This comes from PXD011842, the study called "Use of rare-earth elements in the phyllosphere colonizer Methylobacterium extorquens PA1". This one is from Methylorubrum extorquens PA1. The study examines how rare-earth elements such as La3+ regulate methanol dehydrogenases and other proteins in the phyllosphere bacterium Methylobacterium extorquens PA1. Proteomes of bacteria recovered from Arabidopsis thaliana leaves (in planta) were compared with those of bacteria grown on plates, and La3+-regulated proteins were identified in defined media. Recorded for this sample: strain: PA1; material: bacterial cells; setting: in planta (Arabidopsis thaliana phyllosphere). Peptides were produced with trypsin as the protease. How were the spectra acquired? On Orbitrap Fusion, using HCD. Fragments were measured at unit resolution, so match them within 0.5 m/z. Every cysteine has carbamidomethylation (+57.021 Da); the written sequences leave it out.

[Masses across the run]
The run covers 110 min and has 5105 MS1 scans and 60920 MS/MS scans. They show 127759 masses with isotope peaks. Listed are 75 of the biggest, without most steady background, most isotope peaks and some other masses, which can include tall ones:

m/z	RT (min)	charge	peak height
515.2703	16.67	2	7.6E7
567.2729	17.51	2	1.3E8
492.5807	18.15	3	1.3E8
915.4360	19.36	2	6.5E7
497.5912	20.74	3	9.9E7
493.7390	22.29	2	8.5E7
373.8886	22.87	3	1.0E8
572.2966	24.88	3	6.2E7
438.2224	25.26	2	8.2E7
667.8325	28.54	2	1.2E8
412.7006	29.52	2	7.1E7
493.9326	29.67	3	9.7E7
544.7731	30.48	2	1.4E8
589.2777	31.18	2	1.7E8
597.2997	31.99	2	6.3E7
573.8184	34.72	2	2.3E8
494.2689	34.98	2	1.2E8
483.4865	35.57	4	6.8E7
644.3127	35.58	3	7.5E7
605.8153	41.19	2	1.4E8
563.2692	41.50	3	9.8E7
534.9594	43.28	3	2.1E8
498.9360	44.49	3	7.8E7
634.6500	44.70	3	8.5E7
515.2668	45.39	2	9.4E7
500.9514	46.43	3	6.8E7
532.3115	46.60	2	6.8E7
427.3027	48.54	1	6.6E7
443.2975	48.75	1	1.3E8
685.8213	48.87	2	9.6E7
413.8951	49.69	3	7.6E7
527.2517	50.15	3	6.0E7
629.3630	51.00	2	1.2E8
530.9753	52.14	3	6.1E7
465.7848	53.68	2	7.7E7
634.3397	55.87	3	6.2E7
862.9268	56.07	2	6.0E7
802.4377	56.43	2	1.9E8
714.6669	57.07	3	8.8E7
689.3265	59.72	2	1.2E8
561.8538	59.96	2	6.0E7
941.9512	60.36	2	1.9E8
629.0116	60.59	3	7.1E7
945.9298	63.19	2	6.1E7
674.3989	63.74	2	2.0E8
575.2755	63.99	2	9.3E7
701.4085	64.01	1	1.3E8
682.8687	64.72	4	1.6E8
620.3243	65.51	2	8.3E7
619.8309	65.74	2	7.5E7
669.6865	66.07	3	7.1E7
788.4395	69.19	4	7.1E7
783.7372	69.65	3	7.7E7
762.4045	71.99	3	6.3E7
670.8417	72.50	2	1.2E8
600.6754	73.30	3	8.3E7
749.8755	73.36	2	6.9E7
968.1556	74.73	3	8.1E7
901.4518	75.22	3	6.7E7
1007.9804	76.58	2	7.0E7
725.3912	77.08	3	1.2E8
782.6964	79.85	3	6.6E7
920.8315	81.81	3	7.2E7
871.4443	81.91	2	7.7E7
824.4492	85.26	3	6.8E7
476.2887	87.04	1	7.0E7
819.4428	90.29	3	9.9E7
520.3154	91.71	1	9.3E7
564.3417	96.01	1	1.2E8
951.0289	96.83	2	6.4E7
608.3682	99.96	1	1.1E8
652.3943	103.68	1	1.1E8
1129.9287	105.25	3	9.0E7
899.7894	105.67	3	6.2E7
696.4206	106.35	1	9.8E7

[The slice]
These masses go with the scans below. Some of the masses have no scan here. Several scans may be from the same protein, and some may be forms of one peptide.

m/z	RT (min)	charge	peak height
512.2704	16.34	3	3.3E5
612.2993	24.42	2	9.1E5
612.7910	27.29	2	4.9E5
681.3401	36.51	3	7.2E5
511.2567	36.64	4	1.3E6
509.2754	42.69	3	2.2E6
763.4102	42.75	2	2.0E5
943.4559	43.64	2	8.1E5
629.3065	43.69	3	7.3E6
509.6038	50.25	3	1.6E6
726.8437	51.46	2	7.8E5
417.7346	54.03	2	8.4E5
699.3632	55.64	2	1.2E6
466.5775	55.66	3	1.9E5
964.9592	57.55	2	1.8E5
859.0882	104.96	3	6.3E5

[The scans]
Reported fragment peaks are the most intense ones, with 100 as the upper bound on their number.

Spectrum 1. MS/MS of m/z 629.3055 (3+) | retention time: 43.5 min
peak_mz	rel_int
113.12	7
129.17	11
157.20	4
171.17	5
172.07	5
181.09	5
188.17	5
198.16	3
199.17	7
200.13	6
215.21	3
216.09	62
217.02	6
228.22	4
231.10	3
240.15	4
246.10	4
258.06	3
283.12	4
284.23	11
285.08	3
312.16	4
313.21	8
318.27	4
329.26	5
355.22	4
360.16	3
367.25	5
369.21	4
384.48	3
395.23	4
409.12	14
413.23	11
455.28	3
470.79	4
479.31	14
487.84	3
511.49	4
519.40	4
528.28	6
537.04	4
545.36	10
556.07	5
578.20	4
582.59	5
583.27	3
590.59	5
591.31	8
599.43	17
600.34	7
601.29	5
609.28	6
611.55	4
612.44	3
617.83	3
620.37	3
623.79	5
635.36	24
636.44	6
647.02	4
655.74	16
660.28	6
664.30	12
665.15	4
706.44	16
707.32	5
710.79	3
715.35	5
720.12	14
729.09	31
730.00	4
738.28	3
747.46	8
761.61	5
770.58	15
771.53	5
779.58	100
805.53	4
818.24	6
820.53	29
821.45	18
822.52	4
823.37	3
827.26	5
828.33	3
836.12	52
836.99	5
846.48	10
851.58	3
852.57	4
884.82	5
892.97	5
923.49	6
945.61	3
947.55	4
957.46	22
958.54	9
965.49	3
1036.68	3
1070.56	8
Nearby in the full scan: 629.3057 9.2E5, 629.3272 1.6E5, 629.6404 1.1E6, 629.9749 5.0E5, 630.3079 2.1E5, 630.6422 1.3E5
Peak labels: a2 188.17, b2 216.09, b3-17 312.16, b3 329.26, y3 409.12, b4-17 413.23, y8(2+) 479.31, y5 635.36, y5 isotope 636.44, y11(2+) 664.30, y6 706.44, y6 isotope 707.32, y12(2+) 729.09, y13-18(2+) 770.58, y13(2+) 779.58, y7 820.53, y7 isotope 821.45, y14(2+) 836.12, y15(2+) 892.97, y8 957.46, y8 isotope 958.54, y9 1070.56
Suggested sequence: TNITEEQLHNAPEFSR
Conf.: almost certain, 99%
Other possibilities: -
Protein: PRC-barrel domain protein (TK0001_5058, A0A1P8QJI8, Methylorubrum extorquens)

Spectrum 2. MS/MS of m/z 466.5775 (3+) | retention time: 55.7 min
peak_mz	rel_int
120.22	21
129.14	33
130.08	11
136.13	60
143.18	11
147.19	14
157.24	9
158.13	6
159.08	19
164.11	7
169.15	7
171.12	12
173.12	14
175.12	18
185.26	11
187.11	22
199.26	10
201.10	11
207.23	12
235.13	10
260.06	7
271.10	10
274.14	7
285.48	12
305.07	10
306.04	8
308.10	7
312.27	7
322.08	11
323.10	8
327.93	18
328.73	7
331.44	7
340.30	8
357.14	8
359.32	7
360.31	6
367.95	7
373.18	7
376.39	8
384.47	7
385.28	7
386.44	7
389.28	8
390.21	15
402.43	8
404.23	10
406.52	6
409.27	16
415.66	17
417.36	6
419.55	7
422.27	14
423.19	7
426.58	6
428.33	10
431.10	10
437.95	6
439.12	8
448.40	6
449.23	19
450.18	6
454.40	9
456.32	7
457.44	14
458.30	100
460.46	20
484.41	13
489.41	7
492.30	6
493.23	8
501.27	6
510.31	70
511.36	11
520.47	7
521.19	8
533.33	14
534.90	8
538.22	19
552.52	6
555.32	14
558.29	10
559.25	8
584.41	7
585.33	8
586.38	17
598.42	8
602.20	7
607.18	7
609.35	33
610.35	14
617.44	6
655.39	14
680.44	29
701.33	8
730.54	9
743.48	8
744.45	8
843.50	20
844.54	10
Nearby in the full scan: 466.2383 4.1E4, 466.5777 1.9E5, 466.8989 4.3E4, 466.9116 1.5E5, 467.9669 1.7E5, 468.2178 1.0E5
Peak labels: imm. F 120.22, imm. Y 136.13, y1 175.12, b3 271.10, y2 322.08, y3 409.27, y7(2+) 422.27, y4-18 492.30, y4-17 493.23, y4 510.31, y4 isotope 511.36, b6 555.32, y5 609.35, y5 isotope 610.35, y6 680.44, y7 843.50, y7 isotope 844.54
Suggested sequence: VNGNVAYAVTSFR
Conf.: almost certain, 99%
Other possibilities: -
Protein: PRC-barrel domain protein (TK0001_5058, A0A1P8QJI8, Methylorubrum extorquens)

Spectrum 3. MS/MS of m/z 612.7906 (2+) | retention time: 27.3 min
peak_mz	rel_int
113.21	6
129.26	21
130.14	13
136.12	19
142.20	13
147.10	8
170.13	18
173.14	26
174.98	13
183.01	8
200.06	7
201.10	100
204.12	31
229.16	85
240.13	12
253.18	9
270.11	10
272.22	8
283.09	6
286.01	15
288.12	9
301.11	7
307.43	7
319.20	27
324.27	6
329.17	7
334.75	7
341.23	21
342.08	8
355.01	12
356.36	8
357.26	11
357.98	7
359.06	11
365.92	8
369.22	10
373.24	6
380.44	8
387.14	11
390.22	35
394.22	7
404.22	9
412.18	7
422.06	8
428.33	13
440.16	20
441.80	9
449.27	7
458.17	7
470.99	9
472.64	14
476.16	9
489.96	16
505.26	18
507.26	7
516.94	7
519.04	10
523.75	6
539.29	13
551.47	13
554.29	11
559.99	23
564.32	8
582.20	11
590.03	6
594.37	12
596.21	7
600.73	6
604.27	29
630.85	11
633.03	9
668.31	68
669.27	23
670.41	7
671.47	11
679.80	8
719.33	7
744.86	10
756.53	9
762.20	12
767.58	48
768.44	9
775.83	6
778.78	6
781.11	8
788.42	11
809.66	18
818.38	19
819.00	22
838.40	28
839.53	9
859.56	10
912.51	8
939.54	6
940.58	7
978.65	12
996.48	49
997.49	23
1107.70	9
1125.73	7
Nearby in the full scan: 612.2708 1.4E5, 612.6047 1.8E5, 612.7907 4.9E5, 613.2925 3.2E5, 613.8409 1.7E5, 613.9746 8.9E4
Peak labels: imm. Y 136.12, y1 147.10, a2 201.10, y2 204.12, b2 229.16, b3 286.01, y3-18 301.11, y3 319.20, y6(2+) 334.75, b4-18 369.22, y4-17 373.24, b4 387.14, y4 390.22, b5-18 440.16, b5 458.17, y5 505.26, b6-18 539.29, y6 668.31, y6 isotope 669.27, y7 767.58, y7 isotope 768.44, y8 838.40, y8 isotope 839.53, y9 939.54, y10 996.48, y10 isotope 997.49
Suggested sequence: VEGTAVYDAN[Deamidated]GK
Conf.: almost certain, 98%
Other possibilities: -
Protein: PRC-barrel domain protein (TK0001_5058, A0A1P8QJI8, Methylorubrum extorquens)

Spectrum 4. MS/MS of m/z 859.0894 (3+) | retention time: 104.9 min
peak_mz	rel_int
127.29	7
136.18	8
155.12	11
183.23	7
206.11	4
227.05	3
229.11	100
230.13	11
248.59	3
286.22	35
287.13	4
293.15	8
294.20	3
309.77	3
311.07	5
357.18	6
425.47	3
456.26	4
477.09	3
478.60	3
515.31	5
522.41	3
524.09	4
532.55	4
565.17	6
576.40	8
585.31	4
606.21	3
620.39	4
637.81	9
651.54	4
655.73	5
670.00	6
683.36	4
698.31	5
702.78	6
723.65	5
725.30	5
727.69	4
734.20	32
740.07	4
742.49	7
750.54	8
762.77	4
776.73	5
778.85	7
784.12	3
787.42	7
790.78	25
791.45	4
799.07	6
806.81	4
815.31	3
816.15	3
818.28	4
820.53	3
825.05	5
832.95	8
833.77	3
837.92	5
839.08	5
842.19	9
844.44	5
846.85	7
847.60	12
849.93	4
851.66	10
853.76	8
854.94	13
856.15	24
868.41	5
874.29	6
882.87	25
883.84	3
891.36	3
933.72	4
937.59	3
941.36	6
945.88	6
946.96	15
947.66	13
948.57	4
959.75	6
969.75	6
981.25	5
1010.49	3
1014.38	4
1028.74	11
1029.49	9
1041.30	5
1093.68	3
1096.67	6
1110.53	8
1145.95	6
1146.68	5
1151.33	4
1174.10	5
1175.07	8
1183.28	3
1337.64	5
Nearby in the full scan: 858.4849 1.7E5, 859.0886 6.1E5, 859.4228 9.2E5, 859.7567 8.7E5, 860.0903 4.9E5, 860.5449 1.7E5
Peak labels: imm. Y 136.18, y2 229.11, y3 286.22, y4 357.18, y6 683.36, b12(2+) 734.20, b6 750.54, b13(2+) 790.78, b15(2+) 882.87, b16(2+) 946.96, b17(2+) 1028.74, b20(2+) 1174.10, b11 1337.64
Suggested sequence: RDDHLISGQEWELLAEYYAGPL
Conf.: almost certain, 99%
Other possibilities: -
Protein: PRC-barrel domain protein (TK0001_5058, A0A1P8QJI8, Methylorubrum extorquens)

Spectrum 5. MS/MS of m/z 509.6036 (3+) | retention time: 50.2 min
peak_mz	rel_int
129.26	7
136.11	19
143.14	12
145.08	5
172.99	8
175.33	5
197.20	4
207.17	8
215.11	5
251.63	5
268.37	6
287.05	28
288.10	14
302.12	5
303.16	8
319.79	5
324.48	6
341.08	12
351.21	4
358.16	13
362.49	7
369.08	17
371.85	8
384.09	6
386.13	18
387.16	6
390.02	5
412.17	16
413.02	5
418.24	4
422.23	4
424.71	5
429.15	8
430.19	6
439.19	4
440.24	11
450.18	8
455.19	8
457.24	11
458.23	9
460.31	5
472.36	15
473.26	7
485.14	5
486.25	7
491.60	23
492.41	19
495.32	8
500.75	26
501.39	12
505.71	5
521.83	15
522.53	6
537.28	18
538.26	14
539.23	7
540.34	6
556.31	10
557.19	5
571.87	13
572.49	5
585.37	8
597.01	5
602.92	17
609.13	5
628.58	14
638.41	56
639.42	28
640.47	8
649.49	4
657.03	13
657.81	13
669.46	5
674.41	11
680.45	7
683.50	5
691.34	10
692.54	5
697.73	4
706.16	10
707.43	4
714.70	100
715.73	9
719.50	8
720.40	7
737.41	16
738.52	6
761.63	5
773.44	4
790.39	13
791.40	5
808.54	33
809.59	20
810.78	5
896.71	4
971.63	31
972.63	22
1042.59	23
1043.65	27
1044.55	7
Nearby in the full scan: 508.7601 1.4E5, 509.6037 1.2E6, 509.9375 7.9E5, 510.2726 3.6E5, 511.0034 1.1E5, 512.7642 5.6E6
Peak labels: imm. Y 136.11, b2 215.11, y2 303.16, a4 358.16, b4 386.13, b4 isotope 387.16, a5 457.24, y8(2+) 486.25, y9(2+) 521.83, y4 537.28, b6 556.31, b6 isotope 557.19, y11(2+) 628.58, y5 638.41, y5 isotope 639.42, y12(2+) 657.03, b13(2+) or a7 691.34, y13(2+) 714.70, y6 737.41, y6 isotope 738.52, b8 790.39, b8 isotope 791.40, y7 808.54, y7 isotope 809.59, y8 971.63, y8 isotope 972.63, y9 1042.59
Suggested sequence: VN[Deamidated]GNVAYAVTSFRK
Conf.: highly likely, 95%
Other possibilities: -
Protein: PRC-barrel domain protein (TK0001_5058, A0A1P8QJI8, Methylorubrum extorquens)

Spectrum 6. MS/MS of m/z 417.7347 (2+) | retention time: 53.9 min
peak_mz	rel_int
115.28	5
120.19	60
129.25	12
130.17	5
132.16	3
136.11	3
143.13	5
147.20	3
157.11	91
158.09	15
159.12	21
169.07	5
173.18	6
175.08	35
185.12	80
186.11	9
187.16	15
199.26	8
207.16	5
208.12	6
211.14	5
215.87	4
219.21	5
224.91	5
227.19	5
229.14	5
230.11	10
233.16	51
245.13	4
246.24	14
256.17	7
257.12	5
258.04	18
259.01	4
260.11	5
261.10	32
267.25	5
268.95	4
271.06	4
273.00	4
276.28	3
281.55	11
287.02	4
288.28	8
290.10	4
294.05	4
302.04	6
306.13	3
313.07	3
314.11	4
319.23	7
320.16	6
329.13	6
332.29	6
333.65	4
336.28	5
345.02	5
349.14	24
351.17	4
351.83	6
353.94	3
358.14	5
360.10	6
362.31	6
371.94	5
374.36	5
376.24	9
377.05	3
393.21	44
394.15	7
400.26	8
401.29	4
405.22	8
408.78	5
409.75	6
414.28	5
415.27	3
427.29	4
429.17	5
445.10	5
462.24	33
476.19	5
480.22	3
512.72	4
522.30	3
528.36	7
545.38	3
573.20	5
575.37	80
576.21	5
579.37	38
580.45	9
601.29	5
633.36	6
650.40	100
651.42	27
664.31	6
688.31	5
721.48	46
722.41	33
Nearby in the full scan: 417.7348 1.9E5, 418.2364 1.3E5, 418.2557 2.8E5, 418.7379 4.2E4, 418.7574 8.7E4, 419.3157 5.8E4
Peak labels: imm. F 120.19, a2 or y1-18 157.11, imm. W 159.12, y1 175.08, b2 185.12, y2 246.24, b3 256.17, y3-17 376.24, y3-17 isotope 377.05, y3 393.21, y3 isotope 394.15, y4 579.37, y4 isotope 580.45, y5 650.40, y5 isotope 651.42, y6 721.48
Suggested sequence: LAAWFAR
Conf.: almost certain, 99%
Other possibilities: -
Protein: Putative glutathione S-transferase (TK0001_2255, A0A2N9ANB3, Methylorubrum extorquens)

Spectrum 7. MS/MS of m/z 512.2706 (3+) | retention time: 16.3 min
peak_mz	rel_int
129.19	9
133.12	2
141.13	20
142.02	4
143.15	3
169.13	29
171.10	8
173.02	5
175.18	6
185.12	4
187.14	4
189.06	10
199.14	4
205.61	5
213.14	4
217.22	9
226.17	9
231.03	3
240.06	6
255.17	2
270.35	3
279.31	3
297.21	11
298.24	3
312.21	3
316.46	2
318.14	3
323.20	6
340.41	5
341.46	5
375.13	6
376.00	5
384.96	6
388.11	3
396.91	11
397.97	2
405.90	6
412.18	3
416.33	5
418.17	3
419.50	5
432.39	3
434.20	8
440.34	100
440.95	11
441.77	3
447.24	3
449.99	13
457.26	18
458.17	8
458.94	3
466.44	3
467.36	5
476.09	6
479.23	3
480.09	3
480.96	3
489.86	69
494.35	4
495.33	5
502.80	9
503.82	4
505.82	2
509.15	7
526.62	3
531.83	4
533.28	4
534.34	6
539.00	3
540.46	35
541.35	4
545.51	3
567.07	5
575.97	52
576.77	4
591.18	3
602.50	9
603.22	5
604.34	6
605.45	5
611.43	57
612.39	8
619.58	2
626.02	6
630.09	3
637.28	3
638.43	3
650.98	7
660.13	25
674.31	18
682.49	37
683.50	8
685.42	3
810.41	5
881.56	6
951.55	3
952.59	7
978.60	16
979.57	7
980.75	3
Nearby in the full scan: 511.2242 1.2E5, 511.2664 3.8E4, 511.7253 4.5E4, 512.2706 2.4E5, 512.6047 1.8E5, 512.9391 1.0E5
Peak labels: y1 175.18, a2 189.06, b2 217.22, y13(3+) or y4-17 440.34, y4 457.26, y4 isotope 458.17, y9(2+) 489.86, y10(2+) 540.46, y11(2+) 575.97, y12-18(2+) 602.50, y12(2+) 611.43, y13(2+) 660.13, y6 682.49, y6 isotope 683.50, y8 881.56, y9 978.60, y9 isotope 979.57
Suggested sequence: TDPAATPAQPKPNAR
Conf.: almost certain, 99%
Other possibilities: -
Protein: NusB/RsmB/TIM44 domain-containing protein (TK0001_2575, A0A2N9AP83, Methylorubrum extorquens)

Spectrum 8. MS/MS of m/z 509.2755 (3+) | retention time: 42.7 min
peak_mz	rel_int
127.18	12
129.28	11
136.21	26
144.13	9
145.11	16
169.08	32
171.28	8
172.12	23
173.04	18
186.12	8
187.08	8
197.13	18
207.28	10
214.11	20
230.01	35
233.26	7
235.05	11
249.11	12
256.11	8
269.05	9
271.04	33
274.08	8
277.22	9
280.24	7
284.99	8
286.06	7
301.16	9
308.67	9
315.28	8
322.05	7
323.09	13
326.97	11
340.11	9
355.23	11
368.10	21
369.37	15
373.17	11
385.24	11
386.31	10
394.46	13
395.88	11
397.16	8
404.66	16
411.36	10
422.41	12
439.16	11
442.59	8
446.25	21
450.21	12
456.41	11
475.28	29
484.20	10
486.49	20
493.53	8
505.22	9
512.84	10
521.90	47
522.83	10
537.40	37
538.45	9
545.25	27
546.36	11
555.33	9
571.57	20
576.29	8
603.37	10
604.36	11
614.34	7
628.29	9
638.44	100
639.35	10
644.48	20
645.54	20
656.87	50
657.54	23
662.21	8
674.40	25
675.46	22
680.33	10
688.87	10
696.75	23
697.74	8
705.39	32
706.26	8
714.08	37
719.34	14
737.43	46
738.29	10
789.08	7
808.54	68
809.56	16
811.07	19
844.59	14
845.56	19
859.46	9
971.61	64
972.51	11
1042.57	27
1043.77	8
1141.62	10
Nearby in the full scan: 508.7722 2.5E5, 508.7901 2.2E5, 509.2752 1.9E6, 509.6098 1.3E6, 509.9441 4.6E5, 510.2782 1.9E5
Relative to scan 5, this peptide measures about 0.98 Da lighter. Shared peaks include that scan's y4, y5, y6, y7, y8, y9, y9(2+) and y12(2+).
Peak labels: imm. Y 136.21, a2 186.12, b2-17 197.13, b2 214.11, b4 385.24, y3 450.21, y8(2+) or b10-18(2+) 486.49, y9(2+) 521.90, y4 537.40, y4 isotope 538.45, b6 555.33, y10(2+) 571.57, y5 638.44, y5 isotope 639.35, y12(2+) 656.87, y13(2+) 714.08, y6 737.43, y6 isotope 738.29, y7 808.54, y7 isotope 809.56, y8 971.61, y8 isotope 972.51, y9 1042.57, y10 1141.62
Suggested sequence: VNGNVAYAVTSFRK
Conf.: almost certain, 99%
Other possibilities: -
Protein: PRC-barrel domain protein (TK0001_5058, A0A1P8QJI8, Methylorubrum extorquens)

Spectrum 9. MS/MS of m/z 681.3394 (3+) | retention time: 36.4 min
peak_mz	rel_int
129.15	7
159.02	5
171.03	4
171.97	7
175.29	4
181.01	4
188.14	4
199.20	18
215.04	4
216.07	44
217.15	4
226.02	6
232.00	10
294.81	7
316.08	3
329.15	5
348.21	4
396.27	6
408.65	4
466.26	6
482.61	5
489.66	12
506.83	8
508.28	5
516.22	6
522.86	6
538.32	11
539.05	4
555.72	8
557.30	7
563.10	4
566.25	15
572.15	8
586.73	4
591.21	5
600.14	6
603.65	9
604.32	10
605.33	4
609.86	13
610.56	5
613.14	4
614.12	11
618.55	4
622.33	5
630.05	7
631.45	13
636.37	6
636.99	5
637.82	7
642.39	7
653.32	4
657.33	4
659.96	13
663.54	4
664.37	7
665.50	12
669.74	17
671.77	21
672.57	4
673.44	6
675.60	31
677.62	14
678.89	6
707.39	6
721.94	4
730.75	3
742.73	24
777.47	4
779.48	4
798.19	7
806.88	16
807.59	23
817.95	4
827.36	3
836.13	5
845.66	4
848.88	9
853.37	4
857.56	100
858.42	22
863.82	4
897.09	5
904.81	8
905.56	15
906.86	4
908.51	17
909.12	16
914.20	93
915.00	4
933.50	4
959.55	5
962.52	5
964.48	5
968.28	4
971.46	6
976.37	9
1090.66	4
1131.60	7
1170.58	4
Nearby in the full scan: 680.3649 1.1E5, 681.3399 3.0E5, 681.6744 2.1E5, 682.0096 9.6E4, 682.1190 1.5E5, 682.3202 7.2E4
Compared with scan 1, this peptide measures about 156.10 Da heavier. The peaks in common include scan 1's b2 and b3. Moved by the same mass, divided by the ion's charge: that scan's y7 to 976.37 (y8 here), y8(2+) to 557.30 (y9(2+) here), y11(2+) to 742.73 (y12(2+) here), y12(2+) to 806.88 (y13(2+) here), y13(2+) to 857.56 (y14(2+) here).
Peak labels: a2 188.14, b2-17 199.20, b2 216.07, b3 329.15, y13(3+) 538.32, y9(2+) 557.30, y15(3+) 609.86, y10(2+) 614.12, p-18(3+) 675.60, y12(2+) 742.73, y13(2+) 806.88, y14-17(2+) or y14-18(2+) 848.88, y14(2+) 857.56, y15(2+) 914.20, y8 976.37
Suggested sequence: TNITEEQLHNAPEFSRR
Conf.: almost certain, 99%
Other possibilities: -
Protein: PRC-barrel domain protein (TK0001_5058, A0A1P8QJI8, Methylorubrum extorquens)

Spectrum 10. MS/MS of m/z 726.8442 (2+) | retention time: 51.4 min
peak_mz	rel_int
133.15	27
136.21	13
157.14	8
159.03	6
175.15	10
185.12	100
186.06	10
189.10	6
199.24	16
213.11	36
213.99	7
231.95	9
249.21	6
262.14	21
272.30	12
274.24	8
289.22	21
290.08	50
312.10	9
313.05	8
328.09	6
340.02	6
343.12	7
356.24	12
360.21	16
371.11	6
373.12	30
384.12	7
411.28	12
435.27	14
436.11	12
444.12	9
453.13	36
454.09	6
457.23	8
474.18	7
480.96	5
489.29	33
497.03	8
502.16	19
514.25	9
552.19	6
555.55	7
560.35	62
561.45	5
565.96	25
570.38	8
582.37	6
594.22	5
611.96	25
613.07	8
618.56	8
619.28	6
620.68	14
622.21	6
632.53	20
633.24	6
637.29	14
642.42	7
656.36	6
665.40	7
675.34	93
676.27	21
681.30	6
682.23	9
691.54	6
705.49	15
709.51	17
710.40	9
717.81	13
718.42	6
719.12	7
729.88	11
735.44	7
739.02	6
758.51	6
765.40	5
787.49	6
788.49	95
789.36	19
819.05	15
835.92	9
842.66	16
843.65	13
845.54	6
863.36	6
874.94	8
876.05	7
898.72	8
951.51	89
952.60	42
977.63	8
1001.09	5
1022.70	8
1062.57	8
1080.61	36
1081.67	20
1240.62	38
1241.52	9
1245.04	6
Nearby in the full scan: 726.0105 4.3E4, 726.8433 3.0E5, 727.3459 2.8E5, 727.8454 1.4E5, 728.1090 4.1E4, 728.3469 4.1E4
Peak labels: imm. Y 136.21, y1-18 157.14, y1 175.15, a2 185.12, b2 213.11, y3 289.22, y4 360.21, b3 373.12, y5 489.29, b4 502.16, y6 560.35, y6 isotope 561.45, a5 637.29, b5 665.40, y7 675.34, y7 isotope 676.27, p-18(2+) 717.81, y8 788.49, y8 isotope 789.36, y9 951.51, y9 isotope 952.60, y10-18 1062.57, y10 1080.61, y10 isotope 1081.67, y11 1240.62, y11 isotope 1241.52
Suggested sequence: VICEYLDAEAGGR
Conf.: almost certain, 99%
Other possibilities: -
Protein: Putative glutathione S-transferase (TK0001_2255, A0A2N9ANB3, Methylorubrum extorquens)

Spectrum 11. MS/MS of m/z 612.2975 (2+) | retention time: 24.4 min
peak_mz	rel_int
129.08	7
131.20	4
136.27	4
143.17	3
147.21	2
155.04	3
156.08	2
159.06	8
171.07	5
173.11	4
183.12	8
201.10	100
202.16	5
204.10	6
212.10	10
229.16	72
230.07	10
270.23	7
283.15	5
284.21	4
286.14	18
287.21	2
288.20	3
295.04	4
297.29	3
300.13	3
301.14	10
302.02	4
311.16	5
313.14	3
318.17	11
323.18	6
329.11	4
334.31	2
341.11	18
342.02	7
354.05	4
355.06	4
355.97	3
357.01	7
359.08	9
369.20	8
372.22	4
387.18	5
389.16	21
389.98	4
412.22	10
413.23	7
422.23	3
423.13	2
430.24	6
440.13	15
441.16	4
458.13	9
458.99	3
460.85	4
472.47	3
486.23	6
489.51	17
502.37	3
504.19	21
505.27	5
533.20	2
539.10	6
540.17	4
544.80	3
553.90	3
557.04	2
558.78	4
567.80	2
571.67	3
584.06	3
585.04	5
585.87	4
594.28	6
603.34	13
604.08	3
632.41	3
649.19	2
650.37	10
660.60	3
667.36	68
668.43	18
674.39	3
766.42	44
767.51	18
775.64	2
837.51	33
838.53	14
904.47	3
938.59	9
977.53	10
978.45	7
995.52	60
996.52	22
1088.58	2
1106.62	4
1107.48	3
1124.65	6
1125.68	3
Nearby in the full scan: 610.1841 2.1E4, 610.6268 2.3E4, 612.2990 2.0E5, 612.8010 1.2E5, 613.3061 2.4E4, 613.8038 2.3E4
Against scan 3, this peptide measures about 0.99 Da lighter. Recurring here: scan 3's b2, b3, b4, b5, y1 and y2.
Peak labels: y1 147.21, a2 201.10, y2 204.10, b2-17 212.10, b2 229.16, b3 286.14, y3-17 301.14, y3 318.17, b4-18 369.20, y4-17 372.22, b4 387.18, y4 389.16, y4 isotope 389.98, a5 430.24, b5-18 440.13, b5-18 isotope 441.16, b5 458.13, b5 isotope 458.99, y5-18 486.23, y10-18(2+) 489.51, y5 504.19, y5 isotope 505.27, p-18(2+) 603.34, y6-17 650.37, y6 667.36, y6 isotope 668.43, y7 766.42, y7 isotope 767.51, y8 837.51, y8 isotope 838.53, y9 938.59, y10-18 977.53, y10 995.52, y10 isotope 996.52, y11-18 1106.62, y11 1124.65, y11 isotope 1125.68
Suggested sequence: VEGTAVYDANGK
Conf.: almost certain, 99%
Other possibilities: -
Protein: PRC-barrel domain protein (TK0001_5058, A0A1P8QJI8, Methylorubrum extorquens)

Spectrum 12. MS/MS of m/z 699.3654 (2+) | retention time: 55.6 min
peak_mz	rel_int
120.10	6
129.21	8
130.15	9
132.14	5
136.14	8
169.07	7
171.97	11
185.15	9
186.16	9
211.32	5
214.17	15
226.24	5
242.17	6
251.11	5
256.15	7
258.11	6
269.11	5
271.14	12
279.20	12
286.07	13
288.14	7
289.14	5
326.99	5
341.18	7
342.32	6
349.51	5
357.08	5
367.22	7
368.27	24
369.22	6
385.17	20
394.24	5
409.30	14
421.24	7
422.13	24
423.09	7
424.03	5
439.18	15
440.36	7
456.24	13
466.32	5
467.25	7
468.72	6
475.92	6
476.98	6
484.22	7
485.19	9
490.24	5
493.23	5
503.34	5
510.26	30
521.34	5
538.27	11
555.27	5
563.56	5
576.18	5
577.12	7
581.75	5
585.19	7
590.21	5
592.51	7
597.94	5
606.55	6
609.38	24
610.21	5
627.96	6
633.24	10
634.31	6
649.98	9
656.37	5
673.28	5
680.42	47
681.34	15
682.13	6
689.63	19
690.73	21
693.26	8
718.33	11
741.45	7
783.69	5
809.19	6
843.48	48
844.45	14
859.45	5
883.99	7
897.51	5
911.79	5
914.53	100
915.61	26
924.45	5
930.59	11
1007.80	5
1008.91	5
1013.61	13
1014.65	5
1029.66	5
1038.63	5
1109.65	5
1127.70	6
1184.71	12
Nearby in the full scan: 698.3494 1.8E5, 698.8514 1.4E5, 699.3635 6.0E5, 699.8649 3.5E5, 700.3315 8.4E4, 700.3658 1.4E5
The same neutral mass as scan 2, in a different charge state and at about the same time. Shared peaks include that scan's b3, b6, y3, y4, y5, y6 and y7.
Peak labels: imm. F 120.10, imm. Y 136.14, b2 214.17, b3 271.14, b4-18 367.22, b4-17 368.27, b4-17 isotope 369.22, b4 385.17, y3 409.30, a5 456.24, b5-18 466.32, b5-17 467.25, b5 484.22, y4 510.26, b6-17 538.27, b6 555.27, y5 609.38, y5 isotope 610.21, y12(2+) 649.98, y6 680.42, y6 isotope 681.34, p-18(2+) 690.73, b7 718.33, y7 843.48, y7 isotope 844.45, y8-17 897.51, y8 914.53, y8 isotope 915.61, y9 1013.61, y9 isotope 1014.65, y10-18 1109.65, y10 1127.70, y11 1184.71
Suggested sequence: VNGNVAYAVTSFR
Conf.: almost certain, 99%
Other possibilities: -
Protein: PRC-barrel domain protein (TK0001_5058, A0A1P8QJI8, Methylorubrum extorquens)

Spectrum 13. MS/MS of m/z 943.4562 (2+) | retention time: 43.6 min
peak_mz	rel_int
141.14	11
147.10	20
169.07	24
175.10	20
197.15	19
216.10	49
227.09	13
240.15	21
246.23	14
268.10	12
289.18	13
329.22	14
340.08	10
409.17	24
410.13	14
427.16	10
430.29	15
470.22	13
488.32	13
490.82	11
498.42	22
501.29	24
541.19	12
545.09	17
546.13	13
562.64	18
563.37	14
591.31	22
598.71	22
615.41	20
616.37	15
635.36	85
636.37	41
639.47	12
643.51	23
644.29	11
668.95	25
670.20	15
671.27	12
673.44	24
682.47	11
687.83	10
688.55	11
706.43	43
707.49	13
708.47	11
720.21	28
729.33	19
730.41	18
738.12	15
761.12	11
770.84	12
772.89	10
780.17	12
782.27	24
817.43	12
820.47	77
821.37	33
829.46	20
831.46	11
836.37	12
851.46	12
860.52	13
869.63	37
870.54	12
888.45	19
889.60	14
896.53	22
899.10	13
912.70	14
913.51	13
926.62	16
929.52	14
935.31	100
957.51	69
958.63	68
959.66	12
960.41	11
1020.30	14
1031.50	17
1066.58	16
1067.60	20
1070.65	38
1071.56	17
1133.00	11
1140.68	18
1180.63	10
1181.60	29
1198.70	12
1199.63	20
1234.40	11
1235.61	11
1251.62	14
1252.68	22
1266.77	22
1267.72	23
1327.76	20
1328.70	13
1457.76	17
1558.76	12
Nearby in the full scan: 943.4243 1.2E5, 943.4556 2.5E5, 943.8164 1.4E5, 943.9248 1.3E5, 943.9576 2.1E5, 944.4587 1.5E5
Same neutral mass as scan 1, in a different charge state and at about the same time. Shared peaks include that scan's b2, b3, y3, y5, y6, y7, y8 and y9.
Peak labels: y1 175.10, b2 216.10, b3 329.22, y3 409.17, b4 430.29, y5 635.36, y5 isotope 636.37, y6 706.43, y6 isotope 707.49, y7 820.47, y7 isotope 821.37, b8 929.52, p-17(2+) 935.31, y8 957.51, b9 1066.58, y9 1070.65, y9 isotope 1071.56, b10 1180.63, y10-17 1181.60, y10 1198.70, b11 1251.62, y11 1327.76, y11 isotope 1328.70
Suggested sequence: TNITEEQLHNAPEFSR
Conf.: almost certain, 99%
Other possibilities: -
Protein: PRC-barrel domain protein (TK0001_5058, A0A1P8QJI8, Methylorubrum extorquens)

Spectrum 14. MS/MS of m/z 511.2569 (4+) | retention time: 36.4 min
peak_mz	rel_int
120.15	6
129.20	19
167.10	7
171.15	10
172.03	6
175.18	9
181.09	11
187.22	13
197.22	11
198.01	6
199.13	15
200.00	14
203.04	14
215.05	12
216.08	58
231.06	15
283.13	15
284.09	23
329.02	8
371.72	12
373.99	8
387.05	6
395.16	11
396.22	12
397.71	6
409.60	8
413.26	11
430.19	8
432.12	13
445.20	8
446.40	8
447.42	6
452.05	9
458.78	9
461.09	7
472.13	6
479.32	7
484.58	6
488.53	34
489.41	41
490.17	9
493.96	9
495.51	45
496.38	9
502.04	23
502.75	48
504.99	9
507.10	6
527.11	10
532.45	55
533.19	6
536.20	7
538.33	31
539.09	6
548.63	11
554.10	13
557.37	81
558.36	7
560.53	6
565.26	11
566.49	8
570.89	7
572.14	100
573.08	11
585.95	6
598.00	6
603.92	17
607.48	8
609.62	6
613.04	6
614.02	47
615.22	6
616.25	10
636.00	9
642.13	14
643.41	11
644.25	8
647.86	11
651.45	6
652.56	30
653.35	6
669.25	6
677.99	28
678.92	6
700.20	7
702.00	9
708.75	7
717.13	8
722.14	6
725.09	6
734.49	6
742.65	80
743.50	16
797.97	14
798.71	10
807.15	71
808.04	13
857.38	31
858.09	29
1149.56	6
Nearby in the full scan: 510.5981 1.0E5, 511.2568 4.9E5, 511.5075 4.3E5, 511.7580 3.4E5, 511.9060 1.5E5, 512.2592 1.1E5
Same neutral mass as scan 9, in a different charge state and at about the same time. Shared peaks include that scan's b2, b3, y9(2+), y10(2+), y12(2+), y13(2+), y13(3+) and y14(2+).
Peak labels: imm. F 120.15, y1 175.18, b2-17 199.13, b2 216.08, y4(2+) 283.13, b3 329.02, y6(2+) 396.22, b4-17 413.26, b4 430.19, y8(2+) 488.53, y12(3+) 495.51, y13(3+) 538.33, y9(2+) 557.37, y4 565.26, y14(3+) 572.14, y10(2+) 614.02, y16(3+) 647.86, y11(2+) 677.99, y12(2+) 742.65, y13(2+) 807.15, y14(2+) 857.38
Suggested sequence: TNITEEQLHNAPEFSRR
Conf.: almost certain, 99%
Other possibilities: -
Protein: PRC-barrel domain protein (TK0001_5058, A0A1P8QJI8, Methylorubrum extorquens)

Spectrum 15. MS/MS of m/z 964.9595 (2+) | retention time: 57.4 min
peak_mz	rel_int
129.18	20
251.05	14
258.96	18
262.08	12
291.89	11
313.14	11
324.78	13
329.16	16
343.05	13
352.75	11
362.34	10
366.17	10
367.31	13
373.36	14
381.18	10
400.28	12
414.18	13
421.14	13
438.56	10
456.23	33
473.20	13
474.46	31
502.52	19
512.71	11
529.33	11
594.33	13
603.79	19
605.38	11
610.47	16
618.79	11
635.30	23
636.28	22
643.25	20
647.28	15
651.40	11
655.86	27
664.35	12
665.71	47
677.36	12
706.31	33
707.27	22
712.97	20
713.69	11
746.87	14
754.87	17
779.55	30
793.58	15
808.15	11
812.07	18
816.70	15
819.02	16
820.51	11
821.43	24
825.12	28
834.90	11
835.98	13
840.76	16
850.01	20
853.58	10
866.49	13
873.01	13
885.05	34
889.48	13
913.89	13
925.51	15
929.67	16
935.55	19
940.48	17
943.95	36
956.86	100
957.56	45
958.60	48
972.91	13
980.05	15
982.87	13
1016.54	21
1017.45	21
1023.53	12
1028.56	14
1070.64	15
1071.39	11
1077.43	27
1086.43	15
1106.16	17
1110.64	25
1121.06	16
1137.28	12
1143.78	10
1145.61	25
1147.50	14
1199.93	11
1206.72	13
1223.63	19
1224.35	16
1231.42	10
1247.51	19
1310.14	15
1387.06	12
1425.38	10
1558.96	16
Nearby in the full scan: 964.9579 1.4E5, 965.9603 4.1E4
Against scan 13, the neutral mass is about 43.01 Da heavier. Recurring here: scan 13's y5, y6, y7, y8 and y9. Shifted by that mass: that scan's b2 to 258.96, b4 to 473.20, b10 to 1223.63.
Peak labels: b2 258.96, y2 262.08, b4-17 456.23, b4 473.20, y5 635.30, y11(2+) 664.35, y6 706.31, y13(2+) 779.55, y7 820.51, y14(2+) 835.98, p-17(2+) 956.86, y8 957.56, y9 1070.64, b10 1223.63
Suggested sequence: [Carbamyl]-TNITEEQLHNAPEFSR
Conf.: more likely than not, 80%
Other possibilities: -
Protein: PRC-barrel domain protein (TK0001_5058, A0A1P8QJI8, Methylorubrum extorquens), if the peptide is right

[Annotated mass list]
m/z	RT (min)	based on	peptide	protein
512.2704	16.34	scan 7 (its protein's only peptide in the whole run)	TDPAATPAQPKPNAR	NusB/RsmB/TIM44 domain-containing protein (A0A2N9AP83) (rests on one peptide)
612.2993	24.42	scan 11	VEGTAVYDANGK	PRC-barrel domain protein (A0A1P8QJI8)
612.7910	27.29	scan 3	VEGTAVYDAN[Deamidated]GK	PRC-barrel domain protein (A0A1P8QJI8)
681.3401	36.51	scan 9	TNITEEQLHNAPEFSRR	PRC-barrel domain protein (A0A1P8QJI8)
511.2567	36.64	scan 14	TNITEEQLHNAPEFSRR	PRC-barrel domain protein (A0A1P8QJI8)
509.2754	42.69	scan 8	VNGNVAYAVTSFRK	PRC-barrel domain protein (A0A1P8QJI8)
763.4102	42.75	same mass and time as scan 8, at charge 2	VNGNVAYAVTSFRK	PRC-barrel domain protein (A0A1P8QJI8)
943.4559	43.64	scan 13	TNITEEQLHNAPEFSR	PRC-barrel domain protein (A0A1P8QJI8)
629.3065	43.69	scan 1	TNITEEQLHNAPEFSR	PRC-barrel domain protein (A0A1P8QJI8)
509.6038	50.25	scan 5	VN[Deamidated]GNVAYAVTSFRK	PRC-barrel domain protein (A0A1P8QJI8)
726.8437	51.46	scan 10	VICEYLDAEAGGR	Putative glutathione S-transferase (A0A2N9ANB3)
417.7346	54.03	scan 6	LAAWFAR	Putative glutathione S-transferase (A0A2N9ANB3)
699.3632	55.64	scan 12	VNGNVAYAVTSFR	PRC-barrel domain protein (A0A1P8QJI8)
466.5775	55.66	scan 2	VNGNVAYAVTSFR	PRC-barrel domain protein (A0A1P8QJI8)
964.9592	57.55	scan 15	[Carbamyl]-TNITEEQLHNAPEFSR (uncertain)	PRC-barrel domain protein (A0A1P8QJI8), if the peptide is right
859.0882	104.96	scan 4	RDDHLISGQEWELLAEYYAGPL	PRC-barrel domain protein (A0A1P8QJI8)

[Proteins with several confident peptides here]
- Scans 1, 2, 3, 4, 5, 8, 9, 11, 12, 13 and 14: 6 peptides of PRC-barrel domain protein (TK0001_5058, A0A1P8QJI8, Methylorubrum extorquens). These scans cover residues 20-31, 44-57 and 84-121 of its 121 residues. Scan 15 may belong here too.
- Scans 6 and 10: 2 peptides of Putative glutathione S-transferase (TK0001_2255, A0A2N9ANB3, Methylorubrum extorquens). These scans cover residues 69-81 and 182-188 of its 203 residues.